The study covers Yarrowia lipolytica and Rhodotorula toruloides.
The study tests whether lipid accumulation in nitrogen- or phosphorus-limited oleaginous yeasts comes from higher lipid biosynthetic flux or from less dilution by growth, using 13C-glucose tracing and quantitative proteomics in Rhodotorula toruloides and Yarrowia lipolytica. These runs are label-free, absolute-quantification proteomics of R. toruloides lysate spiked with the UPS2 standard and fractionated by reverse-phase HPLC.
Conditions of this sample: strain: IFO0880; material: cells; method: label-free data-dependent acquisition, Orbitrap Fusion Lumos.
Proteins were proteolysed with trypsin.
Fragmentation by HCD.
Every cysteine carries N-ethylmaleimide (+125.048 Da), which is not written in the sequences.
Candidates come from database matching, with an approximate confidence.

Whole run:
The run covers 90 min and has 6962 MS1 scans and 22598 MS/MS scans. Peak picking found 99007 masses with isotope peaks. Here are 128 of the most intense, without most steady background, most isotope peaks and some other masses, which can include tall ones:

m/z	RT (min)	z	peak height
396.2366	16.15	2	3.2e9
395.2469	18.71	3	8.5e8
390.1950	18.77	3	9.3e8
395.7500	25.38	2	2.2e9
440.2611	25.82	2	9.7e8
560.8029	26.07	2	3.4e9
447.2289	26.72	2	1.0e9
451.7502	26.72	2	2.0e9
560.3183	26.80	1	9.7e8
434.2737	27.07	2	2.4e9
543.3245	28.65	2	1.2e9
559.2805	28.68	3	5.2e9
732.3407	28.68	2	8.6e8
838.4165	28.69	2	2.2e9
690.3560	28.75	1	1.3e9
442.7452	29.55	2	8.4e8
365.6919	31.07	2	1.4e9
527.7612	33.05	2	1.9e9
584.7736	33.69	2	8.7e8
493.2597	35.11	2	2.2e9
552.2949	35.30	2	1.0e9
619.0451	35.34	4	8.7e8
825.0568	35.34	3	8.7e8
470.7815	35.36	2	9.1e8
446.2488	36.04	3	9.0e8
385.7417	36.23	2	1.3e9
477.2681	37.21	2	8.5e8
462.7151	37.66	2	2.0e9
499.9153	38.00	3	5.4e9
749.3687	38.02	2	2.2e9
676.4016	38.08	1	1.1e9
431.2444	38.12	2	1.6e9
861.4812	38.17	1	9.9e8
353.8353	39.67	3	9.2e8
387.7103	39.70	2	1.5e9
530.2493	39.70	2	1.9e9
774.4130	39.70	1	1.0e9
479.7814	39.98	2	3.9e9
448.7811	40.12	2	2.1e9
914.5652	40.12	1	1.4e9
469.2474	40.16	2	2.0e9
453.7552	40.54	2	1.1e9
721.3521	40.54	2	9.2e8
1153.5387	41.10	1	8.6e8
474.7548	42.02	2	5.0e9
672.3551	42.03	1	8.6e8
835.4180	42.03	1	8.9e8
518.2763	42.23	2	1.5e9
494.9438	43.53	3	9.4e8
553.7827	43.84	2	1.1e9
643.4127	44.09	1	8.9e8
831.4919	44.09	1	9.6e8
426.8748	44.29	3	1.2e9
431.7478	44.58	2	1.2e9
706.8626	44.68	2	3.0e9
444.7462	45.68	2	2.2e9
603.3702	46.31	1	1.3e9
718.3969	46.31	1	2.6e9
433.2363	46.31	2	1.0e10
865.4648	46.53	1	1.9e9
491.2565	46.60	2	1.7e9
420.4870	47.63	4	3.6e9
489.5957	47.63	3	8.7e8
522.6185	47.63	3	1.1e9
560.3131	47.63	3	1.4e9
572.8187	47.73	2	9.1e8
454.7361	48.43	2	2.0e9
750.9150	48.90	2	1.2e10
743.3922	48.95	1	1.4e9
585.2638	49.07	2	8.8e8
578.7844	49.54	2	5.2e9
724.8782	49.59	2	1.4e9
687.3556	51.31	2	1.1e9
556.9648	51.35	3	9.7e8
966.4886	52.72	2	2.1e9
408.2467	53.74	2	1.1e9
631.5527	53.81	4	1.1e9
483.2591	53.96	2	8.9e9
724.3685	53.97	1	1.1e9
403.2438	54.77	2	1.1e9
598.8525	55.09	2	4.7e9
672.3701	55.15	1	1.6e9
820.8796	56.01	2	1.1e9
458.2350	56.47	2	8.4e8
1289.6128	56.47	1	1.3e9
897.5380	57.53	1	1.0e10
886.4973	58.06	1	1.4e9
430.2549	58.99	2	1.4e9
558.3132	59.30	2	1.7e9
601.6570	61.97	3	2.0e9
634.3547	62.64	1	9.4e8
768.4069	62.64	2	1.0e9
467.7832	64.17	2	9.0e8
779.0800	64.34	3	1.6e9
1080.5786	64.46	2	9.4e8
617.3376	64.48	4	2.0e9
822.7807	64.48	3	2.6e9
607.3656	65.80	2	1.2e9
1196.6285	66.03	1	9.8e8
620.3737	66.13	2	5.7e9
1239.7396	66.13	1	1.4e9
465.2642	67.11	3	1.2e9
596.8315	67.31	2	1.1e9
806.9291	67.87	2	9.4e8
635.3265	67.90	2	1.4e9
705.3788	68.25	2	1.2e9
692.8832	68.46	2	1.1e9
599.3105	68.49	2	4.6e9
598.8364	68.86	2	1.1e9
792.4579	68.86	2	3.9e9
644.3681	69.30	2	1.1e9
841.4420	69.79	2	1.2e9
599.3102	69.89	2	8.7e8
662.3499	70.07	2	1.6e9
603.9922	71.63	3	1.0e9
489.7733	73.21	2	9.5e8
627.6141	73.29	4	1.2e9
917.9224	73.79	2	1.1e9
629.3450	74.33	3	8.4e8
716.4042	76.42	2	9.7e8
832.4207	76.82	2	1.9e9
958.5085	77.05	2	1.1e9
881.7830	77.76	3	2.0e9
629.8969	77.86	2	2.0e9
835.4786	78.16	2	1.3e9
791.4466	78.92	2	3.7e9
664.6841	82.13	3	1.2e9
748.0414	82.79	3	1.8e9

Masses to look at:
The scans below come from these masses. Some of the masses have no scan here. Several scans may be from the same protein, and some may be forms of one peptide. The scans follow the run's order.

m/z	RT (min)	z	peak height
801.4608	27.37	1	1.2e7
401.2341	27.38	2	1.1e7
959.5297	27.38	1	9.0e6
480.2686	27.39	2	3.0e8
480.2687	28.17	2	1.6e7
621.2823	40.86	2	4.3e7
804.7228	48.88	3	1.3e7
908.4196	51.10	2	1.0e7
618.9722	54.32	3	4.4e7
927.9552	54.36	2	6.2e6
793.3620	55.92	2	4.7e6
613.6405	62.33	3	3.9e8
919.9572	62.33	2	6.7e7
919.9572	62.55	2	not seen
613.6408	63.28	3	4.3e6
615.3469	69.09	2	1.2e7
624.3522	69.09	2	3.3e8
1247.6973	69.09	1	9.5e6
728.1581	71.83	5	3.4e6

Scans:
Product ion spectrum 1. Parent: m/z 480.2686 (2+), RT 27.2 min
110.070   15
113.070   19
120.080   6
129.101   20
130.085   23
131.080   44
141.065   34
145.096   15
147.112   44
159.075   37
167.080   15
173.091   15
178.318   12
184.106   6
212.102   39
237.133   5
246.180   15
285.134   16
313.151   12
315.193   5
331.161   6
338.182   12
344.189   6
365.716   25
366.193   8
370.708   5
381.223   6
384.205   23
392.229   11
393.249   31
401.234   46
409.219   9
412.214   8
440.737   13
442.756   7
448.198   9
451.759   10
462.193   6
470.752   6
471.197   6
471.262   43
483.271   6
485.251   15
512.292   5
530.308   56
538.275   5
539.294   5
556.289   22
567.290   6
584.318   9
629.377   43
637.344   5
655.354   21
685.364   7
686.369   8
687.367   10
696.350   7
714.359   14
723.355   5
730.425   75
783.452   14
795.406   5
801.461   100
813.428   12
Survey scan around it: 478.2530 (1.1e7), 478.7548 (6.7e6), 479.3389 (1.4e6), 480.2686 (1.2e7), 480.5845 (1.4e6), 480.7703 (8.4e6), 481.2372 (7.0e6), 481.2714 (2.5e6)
Peak identities: y1 at 147.112 | y2 at 246.180 | y3 at 393.249 | y4 at 530.308 | y5 at 629.377 | y5++ at 315.193 | y6 at 730.425 | y6++ at 365.716 | y7 at 801.461 | y7++ at 401.234 | y8++ at 451.759 | b2 at 159.075 | b4 at 331.161 | b6 at 567.290 | b7 at 714.359 | b8 at 813.428 | y1-H2O at 129.101 | y1-NH3 at 130.085 | y7-H2O at 783.452 | y7-H2O++ at 392.229 | y8-H2O++ at 442.756 | b2-H2O at 141.065 | b3-H2O at 212.102 | b4-H2O at 313.151 | b5-H2O at 412.214 | b7-H2O at 696.350 | b8-H2O at 795.406 | a2 at 131.080 | a6 at 539.294 | precursor-H2O++ at 471.262 | internal TA-CO at 145.096 | internal TA at 173.091 | internal VH at 237.133 | internal HF at 285.134 | internal TVH at 338.182 | internal VHF at 384.205 | internal ATVH at 409.219 | internal VHFV at 483.271 | internal TVHF at 485.251 | H immonium at 110.070 | F immonium at 120.080
Assignment: GTATVHFVK
Reliability: 0.99

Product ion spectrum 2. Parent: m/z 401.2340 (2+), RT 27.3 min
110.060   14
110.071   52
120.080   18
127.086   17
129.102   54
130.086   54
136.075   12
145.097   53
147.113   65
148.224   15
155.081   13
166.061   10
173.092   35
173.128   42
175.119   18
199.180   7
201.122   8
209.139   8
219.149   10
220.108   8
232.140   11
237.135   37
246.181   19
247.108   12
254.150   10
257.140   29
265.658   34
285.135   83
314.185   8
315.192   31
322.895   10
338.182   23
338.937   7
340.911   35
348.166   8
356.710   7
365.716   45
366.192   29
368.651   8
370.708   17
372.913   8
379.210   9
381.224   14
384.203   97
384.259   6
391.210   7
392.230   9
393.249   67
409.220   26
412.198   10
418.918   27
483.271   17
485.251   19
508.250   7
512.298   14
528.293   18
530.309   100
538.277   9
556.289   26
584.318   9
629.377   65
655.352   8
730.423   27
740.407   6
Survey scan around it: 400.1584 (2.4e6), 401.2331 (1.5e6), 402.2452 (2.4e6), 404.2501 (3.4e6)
Compared with scan 1, the neutral mass is about 158.07 Da lighter. The two peak together, so the shorter may have broken off the longer in the ion source. Shared peaks include scan 1's y1, y2, y3, y4, y5, y5++, y6 and y6++. Moved by the same mass: scan 1's b4 to 173.092 (b2 here), b6 to 409.220 (b4 here), b7 to 556.289 (b5 here), b8 to 655.352 (b6 here).
Peak identities: y1 at 147.113 | y2 at 246.181 | y3 at 393.249 | y4 at 530.309 | y4++ at 265.658 | y5 at 629.377 | y5++ at 315.192 | y6 at 730.423 | y6++ at 365.716 | b2 at 173.092 | b4 at 409.220 | b5 at 556.289 | b6 at 655.352 | y1-H2O at 129.102 | y1-NH3 at 130.086 | y4-H2O at 512.298 | y6-H2O++ at 356.710 | b2-H2O at 155.081 | b3-H2O at 254.150 | b4-H2O at 391.210 | b5-H2O at 538.277 | a2 at 145.097 | a4 at 381.224 | a5 at 528.293 | precursor-H2O++ at 392.230 | internal TV-CO at 173.128 | internal TV at 201.122 | internal VH-CO at 209.139 | internal VH at 237.135 | internal HF-CO at 257.140 | internal HF at 285.135 | internal TVH at 338.182 | internal VHF at 384.203 | internal VHFV at 483.271 | internal TVHF at 485.251 | H immonium at 110.071 | F immonium at 120.080
Assignment: ATVHFVK
Reliability: 0.99

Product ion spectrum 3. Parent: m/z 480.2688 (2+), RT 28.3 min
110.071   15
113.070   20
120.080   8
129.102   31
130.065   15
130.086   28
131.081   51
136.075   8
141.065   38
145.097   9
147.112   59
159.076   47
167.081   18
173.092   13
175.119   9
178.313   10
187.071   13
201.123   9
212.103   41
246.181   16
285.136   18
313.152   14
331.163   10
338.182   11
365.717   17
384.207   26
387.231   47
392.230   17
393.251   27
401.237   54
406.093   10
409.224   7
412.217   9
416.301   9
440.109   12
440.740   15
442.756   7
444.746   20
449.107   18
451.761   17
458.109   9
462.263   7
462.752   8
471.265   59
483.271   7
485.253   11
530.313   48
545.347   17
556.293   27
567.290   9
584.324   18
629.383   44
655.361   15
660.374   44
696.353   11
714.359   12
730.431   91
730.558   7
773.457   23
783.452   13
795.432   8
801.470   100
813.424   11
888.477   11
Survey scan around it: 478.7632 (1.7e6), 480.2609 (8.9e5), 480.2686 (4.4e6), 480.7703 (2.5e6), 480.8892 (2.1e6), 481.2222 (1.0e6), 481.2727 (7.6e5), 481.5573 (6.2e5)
Same precursor as scan 1. Recurring here: scan 1's y3, y4, y5, y6, y6++, y7, y7++ and y8++.
Peak identities: y1 at 147.112 | y2 at 246.181 | y3 at 393.251 | y4 at 530.313 | y5 at 629.383 | y6 at 730.431 | y6++ at 365.717 | y7 at 801.470 | y7++ at 401.237 | y8++ at 451.761 | b2 at 159.076 | b4 at 331.163 | b6 at 567.290 | b7 at 714.359 | b8 at 813.424 | y1-H2O at 129.102 | y1-NH3 at 130.086 | y7-H2O at 783.452 | y7-H2O++ at 392.230 | y8-H2O++ at 442.756 | b2-H2O at 141.065 | b3-H2O at 212.103 | b4-H2O at 313.152 | b5-H2O at 412.217 | b7-H2O at 696.353 | a2 at 131.081 | precursor-H2O++ at 471.265 | internal TA-CO at 145.097 | internal TA at 173.092 | internal TV at 201.123 | internal HF at 285.136 | internal TVH at 338.182 | internal VHF at 384.207 | internal ATVH at 409.224 | internal VHFV at 483.271 | internal TVHF at 485.253 | H immonium at 110.071 | F immonium at 120.080
Assignment: GTATVHFVK
Reliability: 0.99
Further peaks fit a co-eluting peptide: ADLDELRK, charge 2, m/z 480.26; its peaks: b2 at 187.071 | y3 at 416.301 | y4 at 545.347 | y5 at 660.374 | y6 at 773.457 | y7 at 888.477

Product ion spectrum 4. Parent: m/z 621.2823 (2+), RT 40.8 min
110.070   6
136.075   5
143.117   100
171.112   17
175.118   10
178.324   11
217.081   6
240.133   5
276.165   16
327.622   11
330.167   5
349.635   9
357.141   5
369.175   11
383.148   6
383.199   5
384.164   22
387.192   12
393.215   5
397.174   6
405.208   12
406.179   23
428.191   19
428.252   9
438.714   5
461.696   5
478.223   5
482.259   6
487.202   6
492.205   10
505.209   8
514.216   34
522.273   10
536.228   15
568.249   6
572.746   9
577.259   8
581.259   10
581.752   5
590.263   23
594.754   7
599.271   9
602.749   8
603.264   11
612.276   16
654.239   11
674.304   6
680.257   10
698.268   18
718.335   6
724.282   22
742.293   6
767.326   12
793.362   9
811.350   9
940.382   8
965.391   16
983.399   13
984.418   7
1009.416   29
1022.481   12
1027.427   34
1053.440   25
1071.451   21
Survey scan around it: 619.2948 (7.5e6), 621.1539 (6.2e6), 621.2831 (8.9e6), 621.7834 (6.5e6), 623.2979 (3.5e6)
Peak identities: y1 at 175.118 | y2 at 276.165 | y3 at 405.208 | y6 at 742.293 | y7++ at 428.191 | y8 at 984.418 | y9 at 1071.451 | y9++ at 536.228 | b2 at 171.112 | y6-H2O at 724.282 | y9-H2O at 1053.440 | b3-H2O at 240.133 | b4-H2O at 369.175 | b5-H2O at 482.259 | a2 at 143.117 | precursor-H2O++ at 612.276 | internal LSE at 330.167
Assignment: GLSELPTDETR with an aluminium ion in place of three protons (+23.958 Da) (unlocalised)
Reliability: 0.90

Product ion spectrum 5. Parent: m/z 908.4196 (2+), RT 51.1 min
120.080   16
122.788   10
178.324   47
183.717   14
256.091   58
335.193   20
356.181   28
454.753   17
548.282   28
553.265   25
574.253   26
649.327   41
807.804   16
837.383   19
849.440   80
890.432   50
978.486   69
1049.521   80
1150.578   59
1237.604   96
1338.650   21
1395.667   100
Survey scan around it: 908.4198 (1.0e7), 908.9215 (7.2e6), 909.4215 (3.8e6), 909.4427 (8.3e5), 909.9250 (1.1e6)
Peak identities: y6 at 548.282 | y7 at 649.327 | y9 at 849.440 | y10 at 978.486 | y11 at 1049.521 | y12 at 1150.578 | y13 at 1237.604 | y14 at 1338.650 | y15 at 1395.667 | b3-H2O at 256.091 | F immonium at 120.080
Assignment: DSAFGTSTAESLTSGSAAR
Reliability: 0.99

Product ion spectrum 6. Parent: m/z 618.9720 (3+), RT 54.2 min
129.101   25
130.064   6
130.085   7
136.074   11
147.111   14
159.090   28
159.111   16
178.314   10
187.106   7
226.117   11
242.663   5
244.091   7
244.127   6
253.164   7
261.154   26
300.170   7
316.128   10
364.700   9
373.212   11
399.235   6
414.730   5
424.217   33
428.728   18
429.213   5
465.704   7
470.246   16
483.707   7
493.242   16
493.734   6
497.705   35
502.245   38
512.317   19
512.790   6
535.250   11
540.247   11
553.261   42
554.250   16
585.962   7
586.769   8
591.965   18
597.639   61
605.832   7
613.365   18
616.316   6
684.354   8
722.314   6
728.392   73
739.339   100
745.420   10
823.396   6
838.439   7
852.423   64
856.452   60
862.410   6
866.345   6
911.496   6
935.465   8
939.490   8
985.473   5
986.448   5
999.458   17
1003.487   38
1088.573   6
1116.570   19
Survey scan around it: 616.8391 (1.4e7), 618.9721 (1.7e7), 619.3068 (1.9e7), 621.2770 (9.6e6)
Peak identities: y1 at 147.111 | y2 at 261.154 | y3 at 424.217 | y4 at 553.261 | y5 at 739.339 | y6 at 852.423 | y7 at 999.458 | b3 at 399.235 | b4 at 512.317 | b5 at 613.365 | b6 at 728.392 | b6++ at 364.700 | b7 at 856.452 | b7++ at 428.728 | b8 at 1003.487 | b8++ at 502.245 | b9 at 1116.570 | y1-H2O at 129.101 | y1-NH3 at 130.085 | y2-NH3 at 244.127 | y4-H2O at 535.250 | y5-NH3 at 722.314 | y7-CH4SO at 935.465 | y13-H2O++ at 862.410 | b2-NH3 at 253.164 | b7-H2O at 838.439 | b8-CH4SO at 939.490 | b8-H2O at 985.473 | b8-H2O++ at 493.242 | b8-NH3++ at 493.734 | a9 at 1088.573 | precursor-CH4SO+++ at 597.639 | internal DQ at 244.091 | internal LW at 300.170 | internal WE at 316.128 | internal LWE at 429.213 | Y immonium at 136.074 | W immonium at 159.090
Assignment: LREITDQM(ox)LWEYNK
Reliability: 0.99

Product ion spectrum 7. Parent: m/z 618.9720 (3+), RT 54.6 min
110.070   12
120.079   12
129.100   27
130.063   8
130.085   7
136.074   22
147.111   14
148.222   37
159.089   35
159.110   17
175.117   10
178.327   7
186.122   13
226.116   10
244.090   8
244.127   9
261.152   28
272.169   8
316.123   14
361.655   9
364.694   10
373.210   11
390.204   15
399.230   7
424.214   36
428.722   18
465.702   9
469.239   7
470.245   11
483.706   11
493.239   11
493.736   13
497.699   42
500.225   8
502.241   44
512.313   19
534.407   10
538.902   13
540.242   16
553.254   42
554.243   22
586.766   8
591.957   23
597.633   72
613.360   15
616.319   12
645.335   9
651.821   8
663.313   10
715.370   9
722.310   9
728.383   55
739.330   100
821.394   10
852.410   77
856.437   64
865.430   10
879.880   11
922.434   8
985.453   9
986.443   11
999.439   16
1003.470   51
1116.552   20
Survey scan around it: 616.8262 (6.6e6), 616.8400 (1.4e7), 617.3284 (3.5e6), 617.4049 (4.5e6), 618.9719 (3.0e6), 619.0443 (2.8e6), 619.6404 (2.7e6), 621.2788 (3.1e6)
The same precursor as scan 6 and at about the same time. Shared peaks include scan 6's b9, y1, y2, y3, y4, y5, y6 and y7.
Peak identities: y1 at 147.111 | y2 at 261.152 | y3 at 424.214 | y4 at 553.254 | y5 at 739.330 | y6 at 852.410 | y7 at 999.439 | y7++ at 500.225 | b3 at 399.230 | b4 at 512.313 | b5 at 613.360 | b6 at 728.383 | b6++ at 364.694 | b7 at 856.437 | b7++ at 428.722 | b8 at 1003.470 | b8++ at 502.241 | b9 at 1116.552 | b10++ at 651.821 | y1-H2O at 129.100 | y1-NH3 at 130.085 | y2-NH3 at 244.127 | y5-NH3 at 722.310 | y5-NH3++ at 361.655 | b8-H2O at 985.453 | b8-NH3 at 986.443 | b8-H2O++ at 493.239 | precursor-CH4SO+++ at 597.633 | internal DQ at 244.090 | internal WE at 316.123 | Y immonium at 136.074 | W immonium at 159.089 | b8-H2O++ isotope at 493.736
Assignment: LREITDQM(ox)LWEYNK
Reliability: 0.99

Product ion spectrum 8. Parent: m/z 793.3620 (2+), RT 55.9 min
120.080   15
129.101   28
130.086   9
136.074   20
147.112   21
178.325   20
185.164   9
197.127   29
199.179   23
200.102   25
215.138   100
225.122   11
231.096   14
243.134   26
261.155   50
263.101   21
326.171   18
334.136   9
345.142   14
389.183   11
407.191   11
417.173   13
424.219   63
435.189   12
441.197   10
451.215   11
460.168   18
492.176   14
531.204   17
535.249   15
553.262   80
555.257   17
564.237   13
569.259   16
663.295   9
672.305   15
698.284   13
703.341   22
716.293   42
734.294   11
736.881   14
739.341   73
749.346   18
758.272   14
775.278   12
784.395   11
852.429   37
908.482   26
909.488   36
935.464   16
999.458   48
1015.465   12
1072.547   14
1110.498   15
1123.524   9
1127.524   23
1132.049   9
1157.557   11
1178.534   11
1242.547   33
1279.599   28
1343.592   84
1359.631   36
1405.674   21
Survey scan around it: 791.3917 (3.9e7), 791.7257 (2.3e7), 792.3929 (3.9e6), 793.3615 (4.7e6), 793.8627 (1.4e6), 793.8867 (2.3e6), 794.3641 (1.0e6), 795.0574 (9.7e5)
Compared with scan 6, this peptide measures about 269.18 Da lighter. Shared peaks include that scan's y1, y2, y3, y4, y5, y6 and y7. Shifted by that mass: scan 6's b4 to 243.134 (b2 here), b8 to 734.294 (b6 here).
Peak identities: y1 at 147.112 | y2 at 261.155 | y3 at 424.219 | y4 at 553.262 | y5 at 739.341 | y6 at 852.429 | y7 at 999.458 | y8 at 1127.524 | y9 at 1242.547 | y10 at 1343.592 | y10++ at 672.305 | b2 at 243.134 | b6 at 734.294 | y1-H2O at 129.101 | y1-NH3 at 130.086 | y3-NH3 at 407.191 | y4-H2O at 535.249 | y7-CH4SO at 935.464 | y8-NH3 at 1110.498 | y8-H2O++ at 555.257 | y10-CH4SO at 1279.599 | y10-H2O++ at 663.295 | b2-H2O at 225.122 | b3-H2O at 326.171 | b4-H2O at 441.197 | b5-H2O at 569.259 | b6-H2O at 716.293 | b8-H2O at 1015.465 | a2 at 215.138 | internal TDQ at 345.142 | internal QM(ox)L at 389.183 | internal TDQM(ox) at 492.176 | Y immonium at 136.074
Assignment: EITDQM(ox)LWEYNK
Reliability: 0.99

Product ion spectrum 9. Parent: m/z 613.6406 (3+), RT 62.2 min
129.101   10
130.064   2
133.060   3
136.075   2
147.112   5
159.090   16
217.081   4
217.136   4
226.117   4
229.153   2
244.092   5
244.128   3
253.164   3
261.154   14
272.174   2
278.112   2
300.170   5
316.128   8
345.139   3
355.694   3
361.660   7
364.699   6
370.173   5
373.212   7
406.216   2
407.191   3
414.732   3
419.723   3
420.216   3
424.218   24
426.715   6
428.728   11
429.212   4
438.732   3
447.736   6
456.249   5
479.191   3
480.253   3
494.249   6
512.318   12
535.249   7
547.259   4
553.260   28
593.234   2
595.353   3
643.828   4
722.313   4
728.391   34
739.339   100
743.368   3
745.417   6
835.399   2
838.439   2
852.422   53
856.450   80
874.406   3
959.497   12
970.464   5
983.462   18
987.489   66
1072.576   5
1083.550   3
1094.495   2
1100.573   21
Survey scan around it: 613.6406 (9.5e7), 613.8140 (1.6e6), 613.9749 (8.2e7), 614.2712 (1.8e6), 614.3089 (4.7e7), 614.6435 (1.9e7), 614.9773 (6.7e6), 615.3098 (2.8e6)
Against scan 6, this peptide measures about 15.99 Da lighter. Shared peaks include that scan's b7, b7++, y1, y2, y3, y4, y5 and y6. Shifted by that mass, divided by the ion's charge: scan 6's b8 to 987.489, b8++ to 494.249, b9 to 1100.573, y7 to 983.462.
Peak identities: y1 at 147.112 | y2 at 261.154 | y3 at 424.218 | y4 at 553.260 | y5 at 739.339 | y5++ at 370.173 | y6 at 852.422 | y6++ at 426.715 | y7 at 983.462 | b4 at 512.318 | b6 at 728.391 | b6++ at 364.699 | b7 at 856.450 | b7++ at 428.728 | b8 at 987.489 | b8++ at 494.249 | b9 at 1100.573 | b10++ at 643.828 | y1-H2O at 129.101 | y2-NH3 at 244.128 | y3-NH3 at 407.191 | y4-H2O at 535.249 | y5-NH3 at 722.313 | y5-NH3++ at 361.660 | y6-NH3 at 835.399 | y8-NH3 at 1094.495 | y8-H2O++ at 547.259 | b2-NH3 at 253.164 | b5-H2O at 595.353 | b6-H2O++ at 355.694 | b7-H2O at 838.439 | b7-H2O++ at 419.723 | b7-NH3++ at 420.216 | b8-NH3 at 970.464 | b9-NH3 at 1083.550 | a8 at 959.497 | a9 at 1072.576 | internal TD at 217.081 | internal DQ at 244.092 | internal LW-CO at 272.174 | internal YN at 278.112 | internal LW at 300.170 | internal WE at 316.128 | internal TDQ at 345.139 | internal LWE at 429.212 | internal WEY at 479.191 | internal WEYN at 593.234 | Y immonium at 136.075 | W immonium at 159.090
Assignment: LREITDQMLWEYNK
Reliability: 0.99

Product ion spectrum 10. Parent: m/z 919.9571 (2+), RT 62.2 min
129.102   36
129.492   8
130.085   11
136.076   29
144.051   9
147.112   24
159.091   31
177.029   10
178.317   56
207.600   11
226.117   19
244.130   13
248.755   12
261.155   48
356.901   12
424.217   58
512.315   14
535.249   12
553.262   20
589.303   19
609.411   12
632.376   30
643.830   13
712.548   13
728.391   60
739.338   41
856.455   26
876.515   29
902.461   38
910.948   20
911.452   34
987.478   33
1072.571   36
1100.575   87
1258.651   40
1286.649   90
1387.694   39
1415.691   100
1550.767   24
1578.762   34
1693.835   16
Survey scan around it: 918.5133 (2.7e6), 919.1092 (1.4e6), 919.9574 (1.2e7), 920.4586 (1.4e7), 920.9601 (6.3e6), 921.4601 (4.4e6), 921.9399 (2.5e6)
The same neutral mass as scan 9, in a different charge state and at about the same time. The peaks in common include that scan's b8, b9, b10++, y1, y2, y3, y4 and y5.
Peak identities: y1 at 147.112 | y2 at 261.155 | y3 at 424.217 | y4 at 553.262 | y5 at 739.338 | b4 at 512.315 | b6 at 728.391 | b7 at 856.455 | b8 at 987.478 | b9 at 1100.575 | b10 at 1286.649 | b10++ at 643.830 | b11 at 1415.691 | b12 at 1578.762 | y1-H2O at 129.102 | y1-NH3 at 130.085 | y2-NH3 at 244.130 | y4-H2O at 535.249 | a9 at 1072.571 | a10 at 1258.651 | a11 at 1387.694 | a12 at 1550.767 | precursor-H2O++ at 910.948 | precursor-NH3++ at 911.452 | Y immonium at 136.076 | W immonium at 159.091
Assignment: LREITDQMLWEYNK
Reliability: 0.99

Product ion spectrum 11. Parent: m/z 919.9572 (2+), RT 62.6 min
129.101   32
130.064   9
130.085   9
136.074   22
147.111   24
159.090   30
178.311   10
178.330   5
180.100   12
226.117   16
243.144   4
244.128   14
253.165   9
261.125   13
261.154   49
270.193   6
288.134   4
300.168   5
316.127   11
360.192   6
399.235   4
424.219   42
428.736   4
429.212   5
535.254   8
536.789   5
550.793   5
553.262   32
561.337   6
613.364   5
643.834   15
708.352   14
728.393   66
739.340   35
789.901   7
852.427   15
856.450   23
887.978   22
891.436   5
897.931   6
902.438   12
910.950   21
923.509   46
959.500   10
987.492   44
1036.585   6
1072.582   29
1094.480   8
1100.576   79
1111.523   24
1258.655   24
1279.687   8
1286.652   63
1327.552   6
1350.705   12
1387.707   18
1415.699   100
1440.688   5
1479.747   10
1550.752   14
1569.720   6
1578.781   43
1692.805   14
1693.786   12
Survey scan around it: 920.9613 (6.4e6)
Same neutral mass as scan 9, in a different charge state and at about the same time. Shared peaks include that scan's b9, b10++, y1, y2, y3, y4, y5 and y6.
Peak identities: y1 at 147.111 | y2 at 261.154 | y3 at 424.219 | y4 at 553.262 | y5 at 739.340 | y6 at 852.427 | y8 at 1111.523 | y11 at 1440.688 | y12 at 1569.720 | b2 at 270.193 | b3 at 399.235 | b5 at 613.364 | b6 at 728.393 | b7 at 856.450 | b8 at 987.492 | b9 at 1100.576 | b9++ at 550.793 | b10 at 1286.652 | b10++ at 643.834 | b11 at 1415.699 | b11++ at 708.352 | b13 at 1692.805 | y1-H2O at 129.101 | y1-NH3 at 130.085 | y2-H2O at 243.144 | y2-NH3 at 244.128 | y4-H2O at 535.254 | b2-NH3 at 253.165 | a8 at 959.500 | a9 at 1072.582 | a10 at 1258.655 | a11 at 1387.707 | precursor-H2O++ at 910.950 | internal WE-CO at 288.134 | internal WE at 316.127 | internal LWE at 429.212 | Y immonium at 136.074 | W immonium at 159.090
Assignment: LREITDQMLWEYNK
Reliability: 0.99

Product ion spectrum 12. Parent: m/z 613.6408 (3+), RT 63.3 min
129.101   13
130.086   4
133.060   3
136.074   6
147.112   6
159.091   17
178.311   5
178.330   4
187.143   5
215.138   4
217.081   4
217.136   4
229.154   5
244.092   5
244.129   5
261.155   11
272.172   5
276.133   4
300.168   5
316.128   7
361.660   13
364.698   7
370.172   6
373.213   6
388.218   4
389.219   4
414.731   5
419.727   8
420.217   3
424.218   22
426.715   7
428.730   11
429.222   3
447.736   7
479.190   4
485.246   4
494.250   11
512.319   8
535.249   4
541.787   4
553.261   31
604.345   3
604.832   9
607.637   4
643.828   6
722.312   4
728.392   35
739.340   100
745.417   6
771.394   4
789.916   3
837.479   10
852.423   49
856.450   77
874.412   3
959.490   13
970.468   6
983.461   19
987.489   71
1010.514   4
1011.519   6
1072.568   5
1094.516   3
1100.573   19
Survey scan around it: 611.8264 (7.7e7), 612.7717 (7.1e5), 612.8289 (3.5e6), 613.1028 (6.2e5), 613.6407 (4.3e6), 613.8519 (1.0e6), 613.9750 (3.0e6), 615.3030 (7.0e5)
The same precursor as scan 9. Shared peaks include that scan's y2, y3, y4, y5, y5++, y6, y6++ and y7.
Peak identities: y1 at 147.112 | y2 at 261.155 | y3 at 424.218 | y4 at 553.261 | y5 at 739.340 | y5++ at 370.172 | y6 at 852.423 | y6++ at 426.715 | y7 at 983.461 | b4 at 512.319 | b6 at 728.392 | b6++ at 364.698 | b7 at 856.450 | b7++ at 428.730 | b8 at 987.489 | b8++ at 494.250 | b9 at 1100.573 | b10++ at 643.828 | y1-H2O at 129.101 | y1-NH3 at 130.086 | y2-NH3 at 244.129 | y4-H2O at 535.249 | y5-NH3 at 722.312 | y5-NH3++ at 361.660 | b7-H2O++ at 419.727 | b7-NH3++ at 420.217 | b8-NH3 at 970.468 | b8-H2O++ at 485.246 | b9-H2O++ at 541.787 | a8 at 959.490 | precursor-H2O+++ at 607.637 | internal IT-CO at 187.143 | internal IT at 215.138 | internal TD at 217.081 | internal DQ at 244.092 | internal LW-CO at 272.172 | internal LW at 300.168 | internal WE at 316.128 | internal WEY at 479.190 | Y immonium at 136.074 | W immonium at 159.091
Assignment: LREITDQMLWEYNK
Reliability: 0.99

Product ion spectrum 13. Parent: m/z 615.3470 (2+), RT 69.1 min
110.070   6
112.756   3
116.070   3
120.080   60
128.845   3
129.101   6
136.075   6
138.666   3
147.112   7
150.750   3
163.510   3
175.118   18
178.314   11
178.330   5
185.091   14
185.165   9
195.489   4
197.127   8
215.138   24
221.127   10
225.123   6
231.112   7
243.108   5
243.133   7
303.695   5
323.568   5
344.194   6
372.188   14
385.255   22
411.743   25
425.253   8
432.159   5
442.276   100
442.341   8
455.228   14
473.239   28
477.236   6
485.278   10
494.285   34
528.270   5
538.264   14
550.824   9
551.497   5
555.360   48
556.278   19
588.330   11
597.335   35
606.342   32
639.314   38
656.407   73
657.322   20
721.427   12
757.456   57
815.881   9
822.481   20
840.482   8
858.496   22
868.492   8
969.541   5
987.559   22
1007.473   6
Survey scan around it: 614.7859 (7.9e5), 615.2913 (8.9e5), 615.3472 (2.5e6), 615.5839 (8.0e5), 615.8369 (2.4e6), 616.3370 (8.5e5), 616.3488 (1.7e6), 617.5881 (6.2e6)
Peak identities: y1 at 175.118 | y3 at 385.255 | y4 at 442.276 | y5 at 555.360 | y6 at 656.407 | y7 at 757.456 | y9 at 987.559 | y9++ at 494.285 | y10++ at 550.824 | b2 at 243.133 | b4 at 473.239 | y4-NH3 at 425.253 | y8-H2O at 822.481 | y8-H2O++ at 411.743 | y9-H2O at 969.541 | y9-H2O++ at 485.278 | b2-H2O at 225.123 | b3-H2O at 372.188 | b4-H2O at 455.228 | b5-H2O at 556.278 | b6-H2O at 657.322 | a2 at 215.138 | precursor-H2O++ at 606.342 | internal T(-h2o)T at 185.091 | internal FT(-h2o) at 231.112 | internal LFT(-h2o) at 344.194 | F immonium at 120.080
Assignment: ELFT(-h2o)TTIGPIR
Reliability: 0.80
Alternatives: something else (prob. 0.20)

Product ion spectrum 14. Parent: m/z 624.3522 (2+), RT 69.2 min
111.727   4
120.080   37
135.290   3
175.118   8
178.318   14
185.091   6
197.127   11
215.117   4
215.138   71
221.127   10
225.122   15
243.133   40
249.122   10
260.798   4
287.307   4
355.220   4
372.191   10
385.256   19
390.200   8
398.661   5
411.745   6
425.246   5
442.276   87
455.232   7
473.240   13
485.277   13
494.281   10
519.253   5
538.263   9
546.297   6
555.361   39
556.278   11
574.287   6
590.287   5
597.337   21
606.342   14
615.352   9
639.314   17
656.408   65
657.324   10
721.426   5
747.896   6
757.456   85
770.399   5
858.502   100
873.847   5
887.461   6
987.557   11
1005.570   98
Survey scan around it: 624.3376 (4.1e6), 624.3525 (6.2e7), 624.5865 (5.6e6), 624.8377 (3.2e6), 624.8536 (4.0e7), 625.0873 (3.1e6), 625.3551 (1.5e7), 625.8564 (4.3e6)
Peak identities: y1 at 175.118 | y3 at 385.256 | y4 at 442.276 | y5 at 555.361 | y6 at 656.408 | y7 at 757.456 | y8 at 858.502 | y9 at 1005.570 | b2 at 243.133 | b3 at 390.200 | y4-NH3 at 425.246 | y9-H2O at 987.557 | y9-H2O++ at 494.281 | b2-H2O at 225.122 | b3-H2O at 372.191 | b4-H2O at 473.240 | b5-H2O at 574.287 | a2 at 215.138 | precursor-H2O++ at 615.352 | internal FT-CO at 221.127 | internal FT at 249.122 | F immonium at 120.080
Assignment: ELFTTTIGPIR
Reliability: 0.99

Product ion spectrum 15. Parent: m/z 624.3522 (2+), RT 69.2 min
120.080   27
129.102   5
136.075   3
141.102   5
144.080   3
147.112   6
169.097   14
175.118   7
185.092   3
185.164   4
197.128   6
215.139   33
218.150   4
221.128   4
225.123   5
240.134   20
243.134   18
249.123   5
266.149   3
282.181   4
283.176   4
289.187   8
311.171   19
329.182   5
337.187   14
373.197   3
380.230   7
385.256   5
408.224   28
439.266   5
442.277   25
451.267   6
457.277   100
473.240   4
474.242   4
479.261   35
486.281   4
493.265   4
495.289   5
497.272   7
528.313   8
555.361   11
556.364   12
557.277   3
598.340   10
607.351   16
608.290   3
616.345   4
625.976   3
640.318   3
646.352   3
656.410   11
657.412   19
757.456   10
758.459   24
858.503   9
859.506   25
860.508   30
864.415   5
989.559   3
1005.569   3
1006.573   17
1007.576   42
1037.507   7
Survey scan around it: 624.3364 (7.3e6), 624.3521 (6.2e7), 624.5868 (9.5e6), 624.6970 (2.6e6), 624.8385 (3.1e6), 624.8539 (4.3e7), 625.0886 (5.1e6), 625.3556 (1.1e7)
Same precursor as scan 14 and at about the same time. Shared peaks include that scan's y1, y3, y4, y5, y6, y7, y8 and y9.
Peak identities: y1 at 175.118 | y3 at 385.256 | y4 at 442.277 | y5 at 555.361 | y6 at 656.410 | y7 at 757.456 | y8 at 858.503 | y9 at 1005.569 | b2 at 243.134 | b2-H2O at 225.123 | b4-H2O at 473.240 | a2 at 215.139 | F immonium at 120.080
Assignment: ELFTTTIGPIR
Reliability: 0.99

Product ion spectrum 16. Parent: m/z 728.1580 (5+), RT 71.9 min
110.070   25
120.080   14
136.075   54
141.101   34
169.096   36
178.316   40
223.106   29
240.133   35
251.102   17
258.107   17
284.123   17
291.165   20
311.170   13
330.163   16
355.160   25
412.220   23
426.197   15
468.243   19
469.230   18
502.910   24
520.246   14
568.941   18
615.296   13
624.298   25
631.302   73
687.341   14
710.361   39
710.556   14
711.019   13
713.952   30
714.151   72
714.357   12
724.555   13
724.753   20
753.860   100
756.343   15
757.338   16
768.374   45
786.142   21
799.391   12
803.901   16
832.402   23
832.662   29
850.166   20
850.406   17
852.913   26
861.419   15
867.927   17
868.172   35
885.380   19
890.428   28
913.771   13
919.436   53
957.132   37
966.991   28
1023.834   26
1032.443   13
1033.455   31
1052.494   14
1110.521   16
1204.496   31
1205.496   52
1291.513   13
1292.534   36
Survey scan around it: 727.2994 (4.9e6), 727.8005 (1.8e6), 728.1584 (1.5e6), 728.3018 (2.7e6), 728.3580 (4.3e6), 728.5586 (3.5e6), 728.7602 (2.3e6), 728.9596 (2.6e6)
Peak identities: y3 at 291.165 | y7 at 631.302 | y11++ at 520.246 | y12 at 1110.521 | y16++ at 753.860 | y16+++ at 502.910 | y18++ at 852.913 | y18+++ at 568.941 | y24+++ at 799.391 | y25+++ at 861.419 | y26+++ at 890.428 | y27+++ at 919.436 | y30+++ at 1023.834 | y36^5 at 713.952 | b2 at 169.096 | b3 at 240.133 | b4 at 311.170 | b5 at 426.197 | b9 at 768.374 | b19++ at 966.991 | b21+++ at 711.019 | b29+++ at 957.132 | a2 at 141.101 | precursor-H2O^5 at 724.555 | precursor-NH3^5 at 724.753 | internal AAD at 258.107 | internal PAD at 284.123 | internal PAAD at 355.160 | internal PADLA at 468.243 | H immonium at 110.070 | y36^5 isotope at 714.151 | y36^5 2nd isotope at 714.357
Assignment: APAADAASLLSSWTERPAHPTPADLAAAEHPGADGSK
Reliability: 0.90

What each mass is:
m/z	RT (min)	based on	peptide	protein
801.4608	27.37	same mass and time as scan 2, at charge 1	ATVHFVK	BY PROTMAP: gi|647396479|emb|CDR38723.1| RHTO0S03e12574g1_1 [Rhodosporidium toruloides] (A0A0K3CRI7)
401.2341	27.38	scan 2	ATVHFVK	BY PROTMAP: gi|647396479|emb|CDR38723.1| RHTO0S03e12574g1_1 [Rhodosporidium toruloides] (A0A0K3CRI7)
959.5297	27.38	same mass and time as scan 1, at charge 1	GTATVHFVK	BY PROTMAP: gi|647396479|emb|CDR38723.1| RHTO0S03e12574g1_1 [Rhodosporidium toruloides] (A0A0K3CRI7)
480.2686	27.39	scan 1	GTATVHFVK	BY PROTMAP: gi|647396479|emb|CDR38723.1| RHTO0S03e12574g1_1 [Rhodosporidium toruloides] (A0A0K3CRI7)
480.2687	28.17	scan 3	GTATVHFVK	BY PROTMAP: gi|647396479|emb|CDR38723.1| RHTO0S03e12574g1_1 [Rhodosporidium toruloides] (A0A0K3CRI7)
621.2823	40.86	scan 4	GLSELPTDETR with an aluminium ion in place of three protons (+23.958 Da); the site is not settled	Phosphotransferase (A0A0K3CNU2)
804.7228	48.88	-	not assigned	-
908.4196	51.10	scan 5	DSAFGTSTAESLTSGSAAR	BY PROTMAP: gi|472581657|gb|EMS19380.1| cell division control protein Cdc25 [Rhodosporidium toruloides NP11] gi|647398380|emb|CDR42239.1| RHTO0S06e11364g1_1 [Rhodosporidium toruloides] (A0A0K3C9C3)
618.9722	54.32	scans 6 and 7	LREITDQM(ox)LWEYNK	Phosphotransferase (A0A0K3CNU2)
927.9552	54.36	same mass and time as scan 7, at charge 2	LREITDQM(ox)LWEYNK	Phosphotransferase (A0A0K3CNU2)
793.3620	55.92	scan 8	EITDQM(ox)LWEYNK	Phosphotransferase (A0A0K3CNU2)
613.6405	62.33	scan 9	LREITDQMLWEYNK	Phosphotransferase (A0A0K3CNU2)
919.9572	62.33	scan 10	LREITDQMLWEYNK	Phosphotransferase (A0A0K3CNU2)
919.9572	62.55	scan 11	LREITDQMLWEYNK	Phosphotransferase (A0A0K3CNU2)
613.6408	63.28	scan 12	LREITDQMLWEYNK	Phosphotransferase (A0A0K3CNU2)
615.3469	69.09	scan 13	ELFT(-h2o)TTIGPIR (uncertain)	BY PROTMAP: gi|647396479|emb|CDR38723.1| RHTO0S03e12574g1_1 [Rhodosporidium toruloides] (A0A0K3CRI7), if the peptide is right
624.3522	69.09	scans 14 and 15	ELFTTTIGPIR	BY PROTMAP: gi|647396479|emb|CDR38723.1| RHTO0S03e12574g1_1 [Rhodosporidium toruloides] (A0A0K3CRI7)
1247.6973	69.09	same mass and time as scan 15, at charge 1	ELFTTTIGPIR	BY PROTMAP: gi|647396479|emb|CDR38723.1| RHTO0S03e12574g1_1 [Rhodosporidium toruloides] (A0A0K3CRI7)
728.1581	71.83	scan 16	APAADAASLLSSWTERPAHPTPADLAAAEHPGADGSK	BY PROTMAP: gi|472581657|gb|EMS19380.1| cell division control protein Cdc25 [Rhodosporidium toruloides NP11] gi|647398380|emb|CDR42239.1| RHTO0S06e11364g1_1 [Rhodosporidium toruloides] (A0A0K3C9C3)

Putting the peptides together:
- Scans 1, 2, 3, 14 and 15: 3 peptides of BY PROTMAP: gi|647396479|emb|CDR38723.1| RHTO0S03e12574g1_1 [Rhodosporidium toruloides] (FGENESH: predicted gene_17.26, A0A0K3CRI7). These scans cover residues 79-89 and 103-111 of its 240 residues. Scan 13 may belong here too.
- Scans 4, 6, 7, 8, 9, 10, 11 and 12: 3 peptides of Phosphotransferase (FGENESH: predicted gene_12.176, A0A0K3CNU2). These scans cover residues 37-61 of its 504 residues.
- Scans 5 and 16: 2 peptides of BY PROTMAP: gi|472581657|gb|EMS19380.1| cell division control protein Cdc25 [Rhodosporidium toruloides NP11] gi|647398380|emb|CDR42239.1| RHTO0S06e11364g1_1 [Rhodosporidium toruloides] (FGENESH: predicted gene_3.636, A0A0K3C9C3). These scans cover residues 301-337 and 872-890 of its 1489 residues.